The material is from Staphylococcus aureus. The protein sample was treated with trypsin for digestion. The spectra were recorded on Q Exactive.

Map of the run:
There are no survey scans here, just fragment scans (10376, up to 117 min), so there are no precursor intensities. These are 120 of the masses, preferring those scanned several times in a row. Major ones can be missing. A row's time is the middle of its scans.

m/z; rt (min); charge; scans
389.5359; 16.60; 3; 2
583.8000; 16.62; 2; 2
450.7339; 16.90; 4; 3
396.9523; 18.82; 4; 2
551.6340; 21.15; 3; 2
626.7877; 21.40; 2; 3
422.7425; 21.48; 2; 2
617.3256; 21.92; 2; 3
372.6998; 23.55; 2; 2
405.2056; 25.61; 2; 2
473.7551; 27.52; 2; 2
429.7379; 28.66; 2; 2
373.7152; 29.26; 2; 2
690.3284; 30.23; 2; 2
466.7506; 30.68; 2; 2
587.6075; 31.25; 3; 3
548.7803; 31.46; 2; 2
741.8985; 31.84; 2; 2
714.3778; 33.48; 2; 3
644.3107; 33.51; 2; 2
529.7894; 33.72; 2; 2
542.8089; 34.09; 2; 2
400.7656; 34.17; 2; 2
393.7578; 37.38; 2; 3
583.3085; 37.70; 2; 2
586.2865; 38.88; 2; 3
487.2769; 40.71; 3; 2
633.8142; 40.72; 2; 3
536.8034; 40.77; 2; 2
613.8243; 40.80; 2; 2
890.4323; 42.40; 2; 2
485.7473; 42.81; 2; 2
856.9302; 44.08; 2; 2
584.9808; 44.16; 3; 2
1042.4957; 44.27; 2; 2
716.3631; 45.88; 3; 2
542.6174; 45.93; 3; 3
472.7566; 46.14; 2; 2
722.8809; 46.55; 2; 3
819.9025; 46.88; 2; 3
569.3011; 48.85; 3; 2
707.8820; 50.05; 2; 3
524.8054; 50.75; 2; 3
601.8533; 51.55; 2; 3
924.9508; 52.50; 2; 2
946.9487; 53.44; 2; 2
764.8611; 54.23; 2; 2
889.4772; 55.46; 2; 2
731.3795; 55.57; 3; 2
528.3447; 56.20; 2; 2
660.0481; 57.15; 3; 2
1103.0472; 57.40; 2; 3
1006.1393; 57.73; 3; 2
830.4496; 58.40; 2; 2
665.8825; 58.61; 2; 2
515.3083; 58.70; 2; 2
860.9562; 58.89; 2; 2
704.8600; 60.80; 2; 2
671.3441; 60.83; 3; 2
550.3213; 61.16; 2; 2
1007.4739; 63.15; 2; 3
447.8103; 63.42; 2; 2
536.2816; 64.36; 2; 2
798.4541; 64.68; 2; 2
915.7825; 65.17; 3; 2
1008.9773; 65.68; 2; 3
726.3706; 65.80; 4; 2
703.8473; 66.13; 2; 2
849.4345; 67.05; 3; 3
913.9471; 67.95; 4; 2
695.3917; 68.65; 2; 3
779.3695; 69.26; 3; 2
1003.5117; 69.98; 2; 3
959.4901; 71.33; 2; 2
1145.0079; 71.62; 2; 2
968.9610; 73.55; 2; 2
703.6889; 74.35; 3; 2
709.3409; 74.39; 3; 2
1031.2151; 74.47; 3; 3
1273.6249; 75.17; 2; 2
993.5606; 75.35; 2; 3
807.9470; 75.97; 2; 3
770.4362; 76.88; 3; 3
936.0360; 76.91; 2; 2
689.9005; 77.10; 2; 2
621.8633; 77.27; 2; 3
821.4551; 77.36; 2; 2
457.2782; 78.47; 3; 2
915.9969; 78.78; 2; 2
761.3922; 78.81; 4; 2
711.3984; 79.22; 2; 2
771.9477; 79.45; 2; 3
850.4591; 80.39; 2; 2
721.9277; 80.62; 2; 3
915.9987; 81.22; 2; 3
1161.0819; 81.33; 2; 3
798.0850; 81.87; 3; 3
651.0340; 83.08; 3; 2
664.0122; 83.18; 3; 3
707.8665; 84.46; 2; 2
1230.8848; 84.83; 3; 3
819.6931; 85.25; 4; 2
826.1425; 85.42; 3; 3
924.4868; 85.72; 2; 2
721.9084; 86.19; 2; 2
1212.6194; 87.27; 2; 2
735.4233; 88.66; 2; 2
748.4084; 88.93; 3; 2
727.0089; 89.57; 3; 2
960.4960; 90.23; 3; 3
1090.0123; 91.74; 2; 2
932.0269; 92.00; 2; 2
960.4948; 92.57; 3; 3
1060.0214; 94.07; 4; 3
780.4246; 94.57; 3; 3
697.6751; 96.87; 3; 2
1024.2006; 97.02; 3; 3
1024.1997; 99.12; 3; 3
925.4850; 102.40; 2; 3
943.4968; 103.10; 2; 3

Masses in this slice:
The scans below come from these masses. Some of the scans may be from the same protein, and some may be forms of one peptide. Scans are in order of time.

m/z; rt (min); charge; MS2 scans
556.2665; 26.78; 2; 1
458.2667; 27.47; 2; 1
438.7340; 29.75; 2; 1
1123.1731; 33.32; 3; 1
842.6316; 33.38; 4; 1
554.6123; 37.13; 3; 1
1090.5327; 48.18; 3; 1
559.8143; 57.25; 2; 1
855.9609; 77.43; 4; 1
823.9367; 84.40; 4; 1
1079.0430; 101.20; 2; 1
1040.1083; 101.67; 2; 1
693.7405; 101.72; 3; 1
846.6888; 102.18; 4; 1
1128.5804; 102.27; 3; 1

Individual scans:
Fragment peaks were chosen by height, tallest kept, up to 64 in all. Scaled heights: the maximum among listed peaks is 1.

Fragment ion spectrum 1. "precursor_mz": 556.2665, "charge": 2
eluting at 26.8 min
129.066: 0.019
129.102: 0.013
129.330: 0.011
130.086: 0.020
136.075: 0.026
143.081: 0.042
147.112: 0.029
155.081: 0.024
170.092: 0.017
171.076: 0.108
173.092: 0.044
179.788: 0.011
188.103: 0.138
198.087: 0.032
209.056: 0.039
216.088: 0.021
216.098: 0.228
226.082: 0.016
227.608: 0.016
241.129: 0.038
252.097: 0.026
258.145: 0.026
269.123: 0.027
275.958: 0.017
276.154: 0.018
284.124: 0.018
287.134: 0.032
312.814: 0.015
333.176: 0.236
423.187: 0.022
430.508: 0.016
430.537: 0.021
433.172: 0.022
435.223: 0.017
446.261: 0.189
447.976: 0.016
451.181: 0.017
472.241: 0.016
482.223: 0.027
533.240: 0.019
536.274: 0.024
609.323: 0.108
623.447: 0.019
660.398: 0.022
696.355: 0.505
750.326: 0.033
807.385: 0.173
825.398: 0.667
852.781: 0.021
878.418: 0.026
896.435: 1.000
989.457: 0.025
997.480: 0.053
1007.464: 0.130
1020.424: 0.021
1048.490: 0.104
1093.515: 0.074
Ion assignments:
147.112 y1 +K
276.154 y2 +E
333.176 y3 +G
446.261 y4 +L
609.323 y5 +Y
696.355 y6 +S
825.398 y7 +E
896.435 y8 +A
997.480 y9 +T
216.098 b2 +NT
287.134 b3 +A
129.102 y1-H2O
130.086 y1-NH3
258.145 y2-H2O
807.385 y7-H2O
878.418 y8-H2O
198.087 b2-H2O
269.123 b3-H2O
188.103 a2
155.081 int TA-H2O
173.092 int TA
451.181 int AESY
136.075 imm. Y
Proposed peptides:
  NTAESYLGEK (very high)

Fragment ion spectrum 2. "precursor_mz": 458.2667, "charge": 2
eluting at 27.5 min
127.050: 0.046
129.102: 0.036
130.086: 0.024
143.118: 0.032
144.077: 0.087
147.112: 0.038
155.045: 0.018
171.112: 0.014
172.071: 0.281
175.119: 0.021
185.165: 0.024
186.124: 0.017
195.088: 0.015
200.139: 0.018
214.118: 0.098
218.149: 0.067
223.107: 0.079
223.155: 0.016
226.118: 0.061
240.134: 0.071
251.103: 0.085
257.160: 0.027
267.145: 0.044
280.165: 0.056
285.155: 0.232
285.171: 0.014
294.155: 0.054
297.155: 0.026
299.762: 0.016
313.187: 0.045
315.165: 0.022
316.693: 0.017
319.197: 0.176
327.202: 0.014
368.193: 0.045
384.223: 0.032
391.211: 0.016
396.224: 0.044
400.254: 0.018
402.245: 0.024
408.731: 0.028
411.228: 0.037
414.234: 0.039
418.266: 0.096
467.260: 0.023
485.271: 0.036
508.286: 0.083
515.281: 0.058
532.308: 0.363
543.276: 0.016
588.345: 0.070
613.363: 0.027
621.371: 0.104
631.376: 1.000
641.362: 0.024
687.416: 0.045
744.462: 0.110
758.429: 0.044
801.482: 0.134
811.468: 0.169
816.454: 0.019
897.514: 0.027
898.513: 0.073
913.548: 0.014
Ion assignments:
147.112 y1 +K
218.149 y2 +A
319.197 y3 +T
418.266 y4 +V
532.308 y5 +N
631.376 y6 +V
744.462 y7 +I
801.482 y8 +G
172.071 b2 +NG
285.155 b3 +I
384.223 b4 +V
129.102 y1-H2O
130.086 y1-NH3
200.139 y2-H2O
400.254 y4-H2O
515.281 y5-NH3
613.363 y6-H2O
155.045 b2-NH3
267.145 b3-H2O
144.077 a2
257.160 a3
143.118 int GI-CO
171.112 int GI
186.124 int VN-CO
214.118 int VN
297.155 int NVT-H2O
313.187 int VNV
315.165 int NVT
327.202 int IVN
414.234 int VNVT
Proposed peptides:
  NGIVNVTAK (very high)

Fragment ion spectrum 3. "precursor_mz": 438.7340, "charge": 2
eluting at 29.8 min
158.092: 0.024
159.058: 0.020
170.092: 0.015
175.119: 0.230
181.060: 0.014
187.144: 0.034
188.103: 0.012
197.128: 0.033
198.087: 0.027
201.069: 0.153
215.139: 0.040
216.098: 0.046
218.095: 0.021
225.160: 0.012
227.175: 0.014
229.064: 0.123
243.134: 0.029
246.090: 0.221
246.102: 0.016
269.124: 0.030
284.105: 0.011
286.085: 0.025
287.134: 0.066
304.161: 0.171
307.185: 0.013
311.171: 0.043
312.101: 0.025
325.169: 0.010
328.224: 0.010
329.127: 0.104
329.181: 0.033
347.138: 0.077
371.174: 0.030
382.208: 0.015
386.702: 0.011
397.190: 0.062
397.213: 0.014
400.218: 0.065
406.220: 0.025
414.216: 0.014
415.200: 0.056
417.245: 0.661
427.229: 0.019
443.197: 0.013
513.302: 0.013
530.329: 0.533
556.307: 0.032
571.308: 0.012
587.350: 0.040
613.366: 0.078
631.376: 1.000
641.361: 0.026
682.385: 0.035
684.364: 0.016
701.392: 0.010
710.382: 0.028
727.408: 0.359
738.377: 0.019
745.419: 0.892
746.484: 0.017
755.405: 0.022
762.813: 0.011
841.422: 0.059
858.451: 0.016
Ion assignments:
175.119 y1 +R
304.161 y2 +E
417.245 y3 +I
530.329 y4 +L
631.376 y5 +T
745.419 y6 +N
246.090 b2 +MN
347.138 b3 +T
158.092 y1-NH3
287.134 y2-NH3
400.218 y3-NH3
513.302 y4-NH3
613.366 y5-H2O
307.185 y5-H2O²⁺
727.408 y6-H2O
229.064 b2-NH3
329.127 b3-H2O
443.197 b4-NH3
218.095 a2
187.144 int TL-CO
188.103 int NT-CO
197.128 int TL-H2O
198.087 int NT-H2O
215.139 int TL
216.098 int NT
227.175 int LI
243.134 int IE
311.171 int NTL-H2O
328.224 int TLI
329.181 int NTL
Proposed peptides:
  MNTLIER (very high)

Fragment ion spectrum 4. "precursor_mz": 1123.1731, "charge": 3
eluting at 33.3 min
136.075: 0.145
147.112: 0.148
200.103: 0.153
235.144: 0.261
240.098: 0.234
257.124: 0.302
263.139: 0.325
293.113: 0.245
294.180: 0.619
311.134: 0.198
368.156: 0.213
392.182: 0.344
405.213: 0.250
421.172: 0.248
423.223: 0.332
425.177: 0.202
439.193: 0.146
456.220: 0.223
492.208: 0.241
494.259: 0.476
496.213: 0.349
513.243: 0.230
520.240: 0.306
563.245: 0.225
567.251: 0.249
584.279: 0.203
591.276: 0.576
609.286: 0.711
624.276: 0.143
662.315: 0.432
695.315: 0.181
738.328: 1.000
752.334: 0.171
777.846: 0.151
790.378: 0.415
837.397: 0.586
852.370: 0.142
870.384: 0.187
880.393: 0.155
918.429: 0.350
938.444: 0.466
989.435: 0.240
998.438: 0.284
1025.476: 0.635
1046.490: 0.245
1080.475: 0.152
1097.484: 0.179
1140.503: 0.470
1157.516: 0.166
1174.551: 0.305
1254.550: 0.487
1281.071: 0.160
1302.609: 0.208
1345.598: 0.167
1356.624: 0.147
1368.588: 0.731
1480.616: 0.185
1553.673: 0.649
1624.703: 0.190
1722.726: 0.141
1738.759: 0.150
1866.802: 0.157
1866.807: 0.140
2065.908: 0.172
Ion assignments:
147.112 y1 +K
294.180 y2 +F
423.223 y3 +E
494.259 y4 +A
609.286 y5 +D
738.328 y6 +E
837.397 y7 +V
938.444 y8 +T
1025.476 y9 +S
513.243 y9²⁺
1140.503 y10 +D
1254.550 y11 +N
1368.588 y12 +N
1553.673 y14 +GQ
1624.703 y15 +A
1738.759 y16 +N
1866.807 y18 +GA
2065.908 y20 +AQ
1097.484 y21²⁺ +Q
263.139 b2 +VY
392.182 b3 +E
520.240 b4 +Q
591.276 b5 +A
662.315 b6 +A
790.378 b7 +Q
918.429 b8 +Q
1046.490 b9 +Q
1174.551 b10 +Q
1302.609 b11 +Q
405.213 y3-H2O
1281.071 y24-NH3²⁺
1157.516 b10-NH3
1356.624 b12-NH3
235.144 a2
200.103 int QA
257.124 int QQ
293.113 int YE
421.172 int YEQ
456.220 int AQQQ
492.208 int YEQA
136.075 imm. Y
Proposed peptides:
  VYEQAAQQQQQAQGANAGQNNDSTVEDAEFK (very high)

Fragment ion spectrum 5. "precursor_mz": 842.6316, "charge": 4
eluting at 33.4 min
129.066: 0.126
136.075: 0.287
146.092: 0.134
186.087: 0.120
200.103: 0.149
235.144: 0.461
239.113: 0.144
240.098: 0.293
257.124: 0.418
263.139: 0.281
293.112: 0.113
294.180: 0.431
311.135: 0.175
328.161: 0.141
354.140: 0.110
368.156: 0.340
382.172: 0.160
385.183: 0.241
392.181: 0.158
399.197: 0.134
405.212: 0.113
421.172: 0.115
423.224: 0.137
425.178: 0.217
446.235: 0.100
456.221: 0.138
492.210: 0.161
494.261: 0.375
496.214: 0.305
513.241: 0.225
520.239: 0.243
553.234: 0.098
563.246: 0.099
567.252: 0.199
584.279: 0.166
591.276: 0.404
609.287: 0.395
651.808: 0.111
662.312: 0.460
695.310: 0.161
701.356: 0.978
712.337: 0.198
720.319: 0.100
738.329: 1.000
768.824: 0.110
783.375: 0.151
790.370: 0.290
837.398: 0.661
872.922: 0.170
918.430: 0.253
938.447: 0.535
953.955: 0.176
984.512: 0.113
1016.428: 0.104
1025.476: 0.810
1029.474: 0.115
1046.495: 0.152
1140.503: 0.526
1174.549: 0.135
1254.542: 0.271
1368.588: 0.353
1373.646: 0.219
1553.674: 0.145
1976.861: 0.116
The same neutral mass as scan 4, in a different charge state and at about the same time. Shared peaks include scan 4's y7, y8, y9, y9²⁺, y10, y11, y12 and y14.
Ion assignments:
294.180 y2 +FK
423.224 y3 +E
494.261 y4 +A
609.287 y5 +D
738.329 y6 +E
837.398 y7 +V
938.447 y8 +T
1025.476 y9 +S
513.241 y9²⁺
1140.503 y10 +D
1254.542 y11 +N
1368.588 y12 +N
1553.674 y14 +GQ
263.139 b2 +VY
392.181 b3 +E
520.239 b4 +Q
591.276 b5 +A
662.312 b6 +A
790.370 b7 +Q
918.430 b8 +Q
1046.495 b9 +Q
1174.549 b10 +Q
1373.646 b12 +QA
405.212 y3-H2O
720.319 y6-H2O
768.824 y14-NH3²⁺
1976.861 y19-H2O
235.144 a2
129.066 int GA
186.087 int QG
200.103 int QA
257.124 int QQ
293.112 int YE
328.161 int AQQ
385.183 int QQQ
399.197 int QAAQ
421.172 int YEQ
456.221 int AQQQ
492.210 int YEQA
136.075 imm. Y
Proposed peptides:
  VYEQAAQQQQQAQGANAGQNNDSTVEDAEFK (very high)

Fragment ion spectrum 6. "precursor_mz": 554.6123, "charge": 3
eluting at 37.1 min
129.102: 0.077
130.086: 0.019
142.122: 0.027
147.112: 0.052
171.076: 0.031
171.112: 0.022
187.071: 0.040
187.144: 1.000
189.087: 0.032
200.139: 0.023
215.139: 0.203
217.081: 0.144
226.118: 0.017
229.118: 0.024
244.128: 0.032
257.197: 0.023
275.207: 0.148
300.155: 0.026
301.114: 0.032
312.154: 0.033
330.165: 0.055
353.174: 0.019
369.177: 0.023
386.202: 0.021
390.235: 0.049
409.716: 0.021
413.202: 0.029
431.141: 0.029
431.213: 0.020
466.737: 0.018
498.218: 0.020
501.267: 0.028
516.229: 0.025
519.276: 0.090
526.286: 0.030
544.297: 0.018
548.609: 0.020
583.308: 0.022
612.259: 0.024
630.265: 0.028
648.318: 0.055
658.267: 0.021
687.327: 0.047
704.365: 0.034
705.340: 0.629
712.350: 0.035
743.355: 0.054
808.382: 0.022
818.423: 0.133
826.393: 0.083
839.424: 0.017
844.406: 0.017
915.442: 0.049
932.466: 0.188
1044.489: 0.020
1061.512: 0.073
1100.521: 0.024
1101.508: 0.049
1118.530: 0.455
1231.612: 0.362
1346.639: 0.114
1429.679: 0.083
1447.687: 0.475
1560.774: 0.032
Ion assignments:
147.112 y1 +K
275.207 y2 +K
390.235 y3 +D
519.276 y4 +E
648.318 y5 +E
705.340 y6 +G
353.174 y6²⁺
818.423 y7 +I
409.716 y7²⁺
932.466 y8 +N
466.737 y8²⁺
1061.512 y9 +E
1118.530 y10 +G
1231.612 y11 +L
1346.639 y12 +D
1447.687 y13 +T
1560.774 y14 +L
215.139 b2 +TL
431.213 b4 +TD
544.297 b5 +L
844.406 b8 +GEN
129.102 y1-H2O
130.086 y1-NH3
257.197 y2-H2O
501.267 y4-H2O
687.327 y6-H2O
915.442 y8-NH3
1044.489 y9-NH3
1100.521 y10-H2O
1101.508 y10-NH3
1429.679 y13-H2O
413.202 b4-H2O
526.286 b5-H2O
583.308 b6-H2O
712.350 b7-H2O
826.393 b8-H2O
187.144 a2
548.609 prec-H2O³⁺
171.112 int LG
187.071 int GE
189.087 int TD-CO
217.081 int TD
229.118 int DL
244.128 int DK
300.155 int LGE
301.114 int GEN
312.154 int LTD-H2O
330.165 int LTD
431.141 int GEED
Proposed peptides:
  TLTDLGENIGEEDKK (very high)

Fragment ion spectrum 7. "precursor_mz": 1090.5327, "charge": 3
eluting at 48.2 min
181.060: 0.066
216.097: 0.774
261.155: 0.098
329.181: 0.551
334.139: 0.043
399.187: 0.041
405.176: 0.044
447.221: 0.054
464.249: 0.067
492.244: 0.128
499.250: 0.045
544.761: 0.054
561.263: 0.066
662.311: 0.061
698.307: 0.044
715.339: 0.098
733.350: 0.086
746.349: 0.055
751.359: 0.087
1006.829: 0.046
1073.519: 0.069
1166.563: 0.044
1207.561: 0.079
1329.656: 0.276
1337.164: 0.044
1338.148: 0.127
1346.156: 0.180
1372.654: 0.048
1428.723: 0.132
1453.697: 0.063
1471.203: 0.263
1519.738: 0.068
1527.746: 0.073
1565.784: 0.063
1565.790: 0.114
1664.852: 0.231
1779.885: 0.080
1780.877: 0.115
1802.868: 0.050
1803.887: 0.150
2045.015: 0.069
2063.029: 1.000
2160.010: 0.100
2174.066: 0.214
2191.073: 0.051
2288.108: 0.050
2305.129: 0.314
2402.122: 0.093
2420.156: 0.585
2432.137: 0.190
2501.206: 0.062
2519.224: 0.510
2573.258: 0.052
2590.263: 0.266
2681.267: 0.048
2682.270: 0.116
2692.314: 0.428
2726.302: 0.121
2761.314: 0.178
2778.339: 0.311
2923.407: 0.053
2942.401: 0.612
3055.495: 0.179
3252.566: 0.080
Ion assignments:
261.155 y2 +NK
447.221 y4 +AD
746.349 y7 +PMA
544.761 y10²⁺ +GER
1329.656 y12 +LQ
1428.723 y13 +V
1565.784 y14 +H
1664.852 y15 +V
1779.885 y16 +D
2063.029 y19 +PSV
2191.073 y20 +Q
2305.129 y21 +N
2420.156 y22 +D
2519.224 y23 +V
2590.263 y24 +A
1346.156 y25²⁺ +T
2778.339 y26 +S
1471.203 y27²⁺ +Y
1527.746 y28²⁺ +I
216.097 b2 +SQ
329.181 b3 +I
492.244 b4 +Y
751.359 b7 +STA
1207.561 b11
2045.015 y19-H2O
2174.066 y20-NH3
2288.108 y21-NH3
2501.206 y23-H2O
1337.164 y25-H2O²⁺
2761.314 y26-NH3
2923.407 y27-H2O
561.263 b5-H2O
662.311 b6-H2O
733.350 b7-H2O
464.249 a4
399.187 int PSVD
1780.877 y16 M+1
Proposed peptides:
  SQIYSTAVDNQPSVDVHVLQGERPMAADNK (very high)

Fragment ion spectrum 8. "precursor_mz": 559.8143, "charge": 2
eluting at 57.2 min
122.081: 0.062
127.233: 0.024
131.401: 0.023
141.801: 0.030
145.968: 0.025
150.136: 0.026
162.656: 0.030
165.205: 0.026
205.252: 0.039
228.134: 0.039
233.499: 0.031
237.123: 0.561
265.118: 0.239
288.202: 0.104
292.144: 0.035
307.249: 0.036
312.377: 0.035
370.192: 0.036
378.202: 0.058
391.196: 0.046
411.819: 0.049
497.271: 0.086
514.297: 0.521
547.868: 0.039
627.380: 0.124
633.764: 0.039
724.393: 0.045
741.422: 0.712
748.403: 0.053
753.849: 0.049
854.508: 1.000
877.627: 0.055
Ion assignments:
288.202 y2 +LR
514.297 y4 +PE
627.380 y5 +I
741.422 y6 +N
854.508 y7 +L
265.118 b2 +TY
378.202 b3 +L
497.271 y4-NH3
724.393 y6-NH3
237.123 a2
228.134 int LN
391.196 int YLN
Proposed peptides:
  TYLNIPELR (very high)

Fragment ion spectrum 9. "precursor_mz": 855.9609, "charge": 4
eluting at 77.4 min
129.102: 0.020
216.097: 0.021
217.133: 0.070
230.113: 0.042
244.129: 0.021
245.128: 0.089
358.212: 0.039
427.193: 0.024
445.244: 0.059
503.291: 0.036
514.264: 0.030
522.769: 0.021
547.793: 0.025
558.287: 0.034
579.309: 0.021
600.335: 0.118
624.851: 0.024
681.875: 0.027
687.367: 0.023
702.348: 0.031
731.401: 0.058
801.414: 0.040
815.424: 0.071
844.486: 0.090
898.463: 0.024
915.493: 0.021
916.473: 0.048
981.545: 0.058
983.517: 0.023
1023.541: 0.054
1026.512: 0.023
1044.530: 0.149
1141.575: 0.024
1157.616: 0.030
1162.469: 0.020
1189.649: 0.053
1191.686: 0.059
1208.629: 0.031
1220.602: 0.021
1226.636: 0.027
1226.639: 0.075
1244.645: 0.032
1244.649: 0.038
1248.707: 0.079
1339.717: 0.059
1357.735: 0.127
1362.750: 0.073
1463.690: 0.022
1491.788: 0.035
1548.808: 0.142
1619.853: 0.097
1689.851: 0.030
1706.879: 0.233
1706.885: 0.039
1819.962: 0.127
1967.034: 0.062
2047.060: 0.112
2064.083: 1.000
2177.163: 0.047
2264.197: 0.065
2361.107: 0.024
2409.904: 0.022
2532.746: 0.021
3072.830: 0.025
Ion assignments:
503.291 y4
731.401 y6 +EV
844.486 y7 +L
981.545 y8 +H
1191.686 y10 +PL
1248.707 y11 +G
624.851 y11²⁺
1362.750 y12 +N
681.875 y12²⁺
1491.788 y13 +E
1548.808 y14 +G
1619.853 y15 +A
1706.879 y16 +S
1819.962 y17 +I
1967.034 y18 +F
2064.083 y19 +P
2177.163 y20 +L
2264.197 y21 +S
244.129 b2 +KD
600.335 b6
687.367 b7 +S
815.424 b8 +Q
916.473 b9 +T
1044.530 b10 +Q
522.769 b10²⁺
1157.616 b11 +I
579.309 b11²⁺
1244.649 b12 +S
1357.735 b13 +L
801.414 y15-H2O²⁺
1689.851 y16-NH3
2047.060 y19-NH3
1023.541 y19-H2O²⁺
898.463 b9-H2O
1026.512 b10-H2O
1226.639 b12-H2O
1339.717 b13-H2O
216.097 int SQ
217.133 int PF-CO
230.113 int QT
245.128 int PF
358.212 int LPF
445.244 int SLPF
Proposed peptides:
  KDLSGVSQTQISLPFISAGENGPLHLEVNLTR (very high)

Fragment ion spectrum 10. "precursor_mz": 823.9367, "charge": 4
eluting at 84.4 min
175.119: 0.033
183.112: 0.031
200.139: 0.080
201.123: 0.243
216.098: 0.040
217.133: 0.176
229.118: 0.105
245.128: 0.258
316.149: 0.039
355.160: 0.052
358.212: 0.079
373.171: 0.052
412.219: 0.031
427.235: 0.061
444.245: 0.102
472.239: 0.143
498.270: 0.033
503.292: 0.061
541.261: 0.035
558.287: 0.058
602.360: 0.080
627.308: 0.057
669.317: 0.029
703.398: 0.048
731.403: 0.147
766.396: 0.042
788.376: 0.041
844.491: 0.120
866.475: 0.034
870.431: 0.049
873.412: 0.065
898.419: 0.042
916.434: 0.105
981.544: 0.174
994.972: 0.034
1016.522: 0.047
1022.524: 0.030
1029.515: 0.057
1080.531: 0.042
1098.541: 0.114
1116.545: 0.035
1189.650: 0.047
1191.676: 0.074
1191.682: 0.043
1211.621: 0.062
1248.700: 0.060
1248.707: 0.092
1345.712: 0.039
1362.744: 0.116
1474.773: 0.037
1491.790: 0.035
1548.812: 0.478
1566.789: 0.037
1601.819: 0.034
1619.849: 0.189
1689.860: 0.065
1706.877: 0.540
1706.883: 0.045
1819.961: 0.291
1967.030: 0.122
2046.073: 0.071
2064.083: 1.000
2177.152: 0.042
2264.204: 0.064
Against scan 9, this peptide measures about 128.10 Da lighter. The peaks in common include scan 9's y14, y15, y16, y17, y18, y19, y20 and y21. Shifted by that mass: that scan's b6 to 472.239 (b5 here), b9 to 788.376 (b8 here), b10 to 916.434 (b9 here), b11 to 1029.515 (b10 here), b12 to 1116.545 (b11 here).
Ion assignments:
175.119 y1 +R
503.292 y4 +NLT
602.360 y5 +V
731.403 y6 +E
844.491 y7 +L
981.544 y8 +H
1191.682 y10 +PL
1248.707 y11 +G
1362.744 y12 +N
1491.790 y13 +E
1548.812 y14 +G
1619.849 y15 +A
1706.883 y16 +S
1819.961 y17 +I
1967.030 y18 +F
2064.083 y19 +P
2177.152 y20 +L
2264.204 y21 +S
229.118 b2 +DL
316.149 b3 +S
373.171 b4 +G
472.239 b5 +V
788.376 b8 +SQT
916.434 b9 +Q
1029.515 b10 +I
1116.545 b11 +S
1345.712 y12-NH3
1474.773 y13-NH3
766.396 y14-NH3²⁺
1689.860 y16-NH3
2046.073 y19-H2O
355.160 b4-H2O
541.261 b6-H2O
669.317 b7-H2O
898.419 b9-H2O
1098.541 b11-H2O
1211.621 b12-H2O
201.123 a2
444.245 a5
216.098 int SQ
217.133 int PF-CO
245.128 int PF
358.212 int LPF
Proposed peptides:
  DLSGVSQTQISLPFISAGENGPLHLEVNLTR (very high)

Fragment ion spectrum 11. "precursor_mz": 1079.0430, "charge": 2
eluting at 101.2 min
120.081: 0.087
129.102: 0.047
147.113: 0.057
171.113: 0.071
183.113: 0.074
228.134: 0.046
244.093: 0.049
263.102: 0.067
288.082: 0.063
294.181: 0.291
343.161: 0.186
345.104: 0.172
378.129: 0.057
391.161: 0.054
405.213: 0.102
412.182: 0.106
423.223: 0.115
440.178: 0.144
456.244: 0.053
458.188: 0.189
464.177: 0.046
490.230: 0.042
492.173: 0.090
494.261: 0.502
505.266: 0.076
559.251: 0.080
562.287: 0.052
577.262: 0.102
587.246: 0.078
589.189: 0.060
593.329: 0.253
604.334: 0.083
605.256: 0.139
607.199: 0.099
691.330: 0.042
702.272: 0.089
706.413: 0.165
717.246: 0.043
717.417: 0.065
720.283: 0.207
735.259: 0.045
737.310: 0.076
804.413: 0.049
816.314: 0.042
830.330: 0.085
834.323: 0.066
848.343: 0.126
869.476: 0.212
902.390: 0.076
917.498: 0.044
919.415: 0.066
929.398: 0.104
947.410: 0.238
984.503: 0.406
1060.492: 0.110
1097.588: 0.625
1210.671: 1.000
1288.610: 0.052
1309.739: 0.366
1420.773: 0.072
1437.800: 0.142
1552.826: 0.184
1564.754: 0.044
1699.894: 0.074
Ion assignments:
147.113 y1 +K
294.181 y2 +F
423.223 y3 +E
494.261 y4 +A
593.329 y5 +V
706.413 y6 +L
869.476 y7 +Y
984.503 y8 +D
1097.588 y9 +I
1210.671 y10 +I
1309.739 y11 +V
1437.800 y12 +Q
1552.826 y13 +D
1699.894 y14 +F
171.113 b2 +LG
228.134 b3 +G
343.161 b4 +D
458.188 b5 +D
605.256 b6 +F
720.283 b7 +D
848.343 b8 +Q
947.410 b9 +V
1060.492 b10 +I
1288.610 b12 +ID
1564.754 b14 +YL
129.102 y1-H2O
405.213 y3-H2O
1420.773 y12-NH3
440.178 b5-H2O
587.246 b6-H2O
702.272 b7-H2O
830.330 b8-H2O
929.398 b9-H2O
577.262 a6
919.415 a9
244.093 int DQ
263.102 int DF
288.082 int GDD
345.104 int GGDD
378.129 int DDF
391.161 int FDQ
456.244 int DQVI
490.230 int FDQV
505.266 int IIDY
120.081 imm. F
Proposed peptides:
  LGGDDFDQVIIDYLVAEFK (very high)

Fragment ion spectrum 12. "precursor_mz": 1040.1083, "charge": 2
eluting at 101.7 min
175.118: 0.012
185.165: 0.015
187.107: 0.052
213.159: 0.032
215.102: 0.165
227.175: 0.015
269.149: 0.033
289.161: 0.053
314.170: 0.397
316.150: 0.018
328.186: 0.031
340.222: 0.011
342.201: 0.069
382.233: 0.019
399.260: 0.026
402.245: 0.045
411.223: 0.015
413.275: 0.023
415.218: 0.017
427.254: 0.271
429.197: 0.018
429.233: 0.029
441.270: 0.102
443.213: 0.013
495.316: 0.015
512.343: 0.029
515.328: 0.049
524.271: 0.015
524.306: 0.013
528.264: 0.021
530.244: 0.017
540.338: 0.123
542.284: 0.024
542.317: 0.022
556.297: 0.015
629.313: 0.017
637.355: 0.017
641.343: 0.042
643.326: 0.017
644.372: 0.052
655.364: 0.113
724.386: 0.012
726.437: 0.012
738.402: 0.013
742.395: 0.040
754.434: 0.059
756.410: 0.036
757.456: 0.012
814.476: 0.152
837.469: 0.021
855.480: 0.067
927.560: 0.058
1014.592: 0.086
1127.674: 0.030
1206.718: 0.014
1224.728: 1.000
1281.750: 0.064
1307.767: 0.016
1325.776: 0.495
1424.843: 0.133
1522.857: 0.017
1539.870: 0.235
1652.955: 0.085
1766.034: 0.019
Ion assignments:
175.118 y1 +R
289.161 y3 +GG
402.245 y4 +L
515.328 y5 +I
644.372 y6 +E
757.456 y7 +I
814.476 y8 +G
927.560 y9 +L
1014.592 y10 +S
1127.674 y11 +L
1224.728 y12 +P
1325.776 y13 +T
1424.843 y14 +V
1539.870 y15 +D
1652.955 y16 +L
1766.034 y17 +L
215.102 b2 +DV
314.170 b3 +V
427.254 b4 +L
540.338 b5 +L
655.364 b6 +D
754.434 b7 +V
855.480 b8 +T
1206.718 y12-H2O
1307.767 y13-H2O
1522.857 y15-NH3
637.355 b6-H2O
837.469 b8-H2O
187.107 a2
399.260 a4
512.343 a5
726.437 a7
185.165 int VL-CO
213.159 int VL
227.175 int LL
316.150 int DVT
328.186 int LDV
342.201 int LLD
429.233 int LDVT
441.270 int VLLD
Proposed peptides:
  DVVLLDVTPLSLGIEILGGR (very high)

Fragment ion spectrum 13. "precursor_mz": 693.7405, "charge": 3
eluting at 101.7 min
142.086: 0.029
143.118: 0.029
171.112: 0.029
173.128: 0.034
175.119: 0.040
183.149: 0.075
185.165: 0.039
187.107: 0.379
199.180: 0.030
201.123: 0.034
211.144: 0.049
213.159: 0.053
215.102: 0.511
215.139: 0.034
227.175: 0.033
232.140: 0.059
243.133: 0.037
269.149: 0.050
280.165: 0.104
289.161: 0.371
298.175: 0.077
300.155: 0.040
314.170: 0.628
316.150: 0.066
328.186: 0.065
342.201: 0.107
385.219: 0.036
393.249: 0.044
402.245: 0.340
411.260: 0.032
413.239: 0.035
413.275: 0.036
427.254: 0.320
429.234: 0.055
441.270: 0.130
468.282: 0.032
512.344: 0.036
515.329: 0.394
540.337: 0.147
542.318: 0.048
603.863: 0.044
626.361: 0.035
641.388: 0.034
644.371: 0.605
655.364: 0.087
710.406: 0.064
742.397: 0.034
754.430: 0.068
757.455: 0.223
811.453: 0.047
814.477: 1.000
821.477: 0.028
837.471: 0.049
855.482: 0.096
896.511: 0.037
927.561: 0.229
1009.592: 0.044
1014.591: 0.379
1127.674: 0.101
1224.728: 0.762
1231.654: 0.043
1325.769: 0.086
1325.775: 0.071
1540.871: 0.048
The same neutral mass as scan 12, in a different charge state and at about the same time. Recurring here: that scan's y6, y7, y8, y9, y10, y11, y12 and y13.
Ion assignments:
175.119 y1 +R
232.140 y2 +G
289.161 y3 +G
402.245 y4 +L
515.329 y5 +I
644.371 y6 +E
757.455 y7 +I
814.477 y8 +G
927.561 y9 +L
1014.591 y10 +S
1127.674 y11 +L
1224.728 y12 +P
1325.775 y13 +T
215.102 b2 +DV
314.170 b3 +V
427.254 b4 +L
540.337 b5 +L
655.364 b6 +D
754.430 b7 +V
855.482 b8 +T
385.219 y4-NH3
626.361 y6-H2O
603.863 y12-H2O²⁺
837.471 b8-H2O
187.107 a2
512.344 a5
143.118 int LG-CO
171.112 int LG
173.128 int VT-CO
183.149 int PL-CO
185.165 int VL-CO
199.180 int LL-CO
201.123 int VT
211.144 int PL
213.159 int VL
215.139 int IE-CO
227.175 int LL
243.133 int IE
280.165 int VTP-H2O
298.175 int VTP
300.155 int GIE
316.150 int DVT
328.186 int LDV
342.201 int LLD
411.260 int VTPL
413.239 int LGIE
429.234 int LDVT
441.270 int VLLD
468.282 int PLSLG
Proposed peptides:
  DVVLLDVTPLSLGIEILGGR (very high)

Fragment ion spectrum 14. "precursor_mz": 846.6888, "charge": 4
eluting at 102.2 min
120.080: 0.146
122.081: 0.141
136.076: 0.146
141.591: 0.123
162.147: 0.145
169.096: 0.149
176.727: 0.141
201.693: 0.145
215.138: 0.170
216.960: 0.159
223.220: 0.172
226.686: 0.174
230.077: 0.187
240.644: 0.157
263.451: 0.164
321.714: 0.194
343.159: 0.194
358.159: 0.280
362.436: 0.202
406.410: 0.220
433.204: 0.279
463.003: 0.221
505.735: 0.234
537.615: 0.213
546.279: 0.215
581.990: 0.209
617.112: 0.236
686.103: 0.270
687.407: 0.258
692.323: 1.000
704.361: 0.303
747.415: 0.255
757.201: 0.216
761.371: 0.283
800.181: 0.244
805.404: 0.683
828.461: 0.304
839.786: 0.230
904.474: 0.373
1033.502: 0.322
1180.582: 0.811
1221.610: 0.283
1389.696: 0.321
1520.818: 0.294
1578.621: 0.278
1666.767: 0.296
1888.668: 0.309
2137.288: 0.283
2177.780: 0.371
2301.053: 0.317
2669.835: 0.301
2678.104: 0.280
Ion assignments:
433.204 y4
692.323 y7 +STA
805.404 y8 +L
904.474 y9 +V
1180.582 y11 +FE
687.407 b6
1221.610 b12
1389.696 b14-H2O
230.077 int GDG
343.159 int DLGG
120.080 imm. F
Proposed peptides:
  VLVFDLGGGTFDVSILELGDGVFEVLSTAGDNK (high)

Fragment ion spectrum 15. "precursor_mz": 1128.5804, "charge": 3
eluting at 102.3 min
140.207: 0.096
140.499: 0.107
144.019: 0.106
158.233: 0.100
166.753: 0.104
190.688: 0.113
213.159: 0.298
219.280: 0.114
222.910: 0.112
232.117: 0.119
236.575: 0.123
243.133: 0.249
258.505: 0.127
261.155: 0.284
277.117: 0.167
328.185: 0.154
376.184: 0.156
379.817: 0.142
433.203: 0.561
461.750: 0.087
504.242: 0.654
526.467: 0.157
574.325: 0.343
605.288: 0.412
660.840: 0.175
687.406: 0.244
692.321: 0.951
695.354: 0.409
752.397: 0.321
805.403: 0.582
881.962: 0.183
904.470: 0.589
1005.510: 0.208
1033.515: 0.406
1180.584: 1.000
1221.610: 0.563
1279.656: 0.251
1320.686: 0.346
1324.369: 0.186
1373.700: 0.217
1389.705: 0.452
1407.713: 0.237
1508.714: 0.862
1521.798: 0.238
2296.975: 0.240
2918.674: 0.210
Same neutral mass as scan 14, at another charge and at about the same time. Shared peaks include scan 14's b6, b12, y4, y7, y8, y9 and y11.
Ion assignments:
261.155 y2 +NK
376.184 y3 +D
433.203 y4 +G
504.242 y5 +A
605.288 y6 +T
692.321 y7 +S
805.403 y8 +L
904.470 y9 +V
1033.515 y10 +E
1180.584 y11 +F
1279.656 y12 +V
1508.714 y15 +GDG
213.159 b2 +VL
574.325 b5 +VFD
687.406 b6 +L
1221.610 b12
1320.686 b13 +V
1407.713 b14 +S
1389.705 b14-H2O
243.133 int LE
277.117 int FE
Proposed peptides:
  VLVFDLGGGTFDVSILELGDGVFEVLSTAGDNK (very high)

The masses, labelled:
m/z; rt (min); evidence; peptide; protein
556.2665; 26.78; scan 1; NTAESYLGEK; dnaK
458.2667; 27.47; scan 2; NGIVNVTAK; dnaK
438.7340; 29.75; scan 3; MNTLIER; dnaK
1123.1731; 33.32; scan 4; VYEQAAQQQQQAQGANAGQNNDSTVEDAEFK; dnaK
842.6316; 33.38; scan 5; VYEQAAQQQQQAQGANAGQNNDSTVEDAEFK; dnaK
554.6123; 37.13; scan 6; TLTDLGENIGEEDKK; dnaK
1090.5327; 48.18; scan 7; SQIYSTAVDNQPSVDVHVLQGERPMAADNK; dnaK
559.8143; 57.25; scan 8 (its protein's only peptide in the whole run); TYLNIPELR; fapR (rests on one peptide)
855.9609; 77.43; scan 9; KDLSGVSQTQISLPFISAGENGPLHLEVNLTR; dnaK
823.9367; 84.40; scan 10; DLSGVSQTQISLPFISAGENGPLHLEVNLTR; dnaK
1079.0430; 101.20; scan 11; LGGDDFDQVIIDYLVAEFK; dnaK
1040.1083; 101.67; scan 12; DVVLLDVTPLSLGIEILGGR; dnaK
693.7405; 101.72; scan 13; DVVLLDVTPLSLGIEILGGR; dnaK
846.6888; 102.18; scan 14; VLVFDLGGGTFDVSILELGDGVFEVLSTAGDNK; dnaK
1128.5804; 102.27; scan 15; VLVFDLGGGTFDVSILELGDGVFEVLSTAGDNK; dnaK

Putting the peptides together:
- Scans 1, 2, 3, 4, 5, 6, 7, 9, 10, 11, 12, 13, 14 and 15: 11 peptides of Chaperone protein DnaK (dnaK, P64407). These scans cover residues 99-108, 164-215, 241-272, 358-384, 393-422, 451-459, 519-533 and 572-602 of its 610 residues.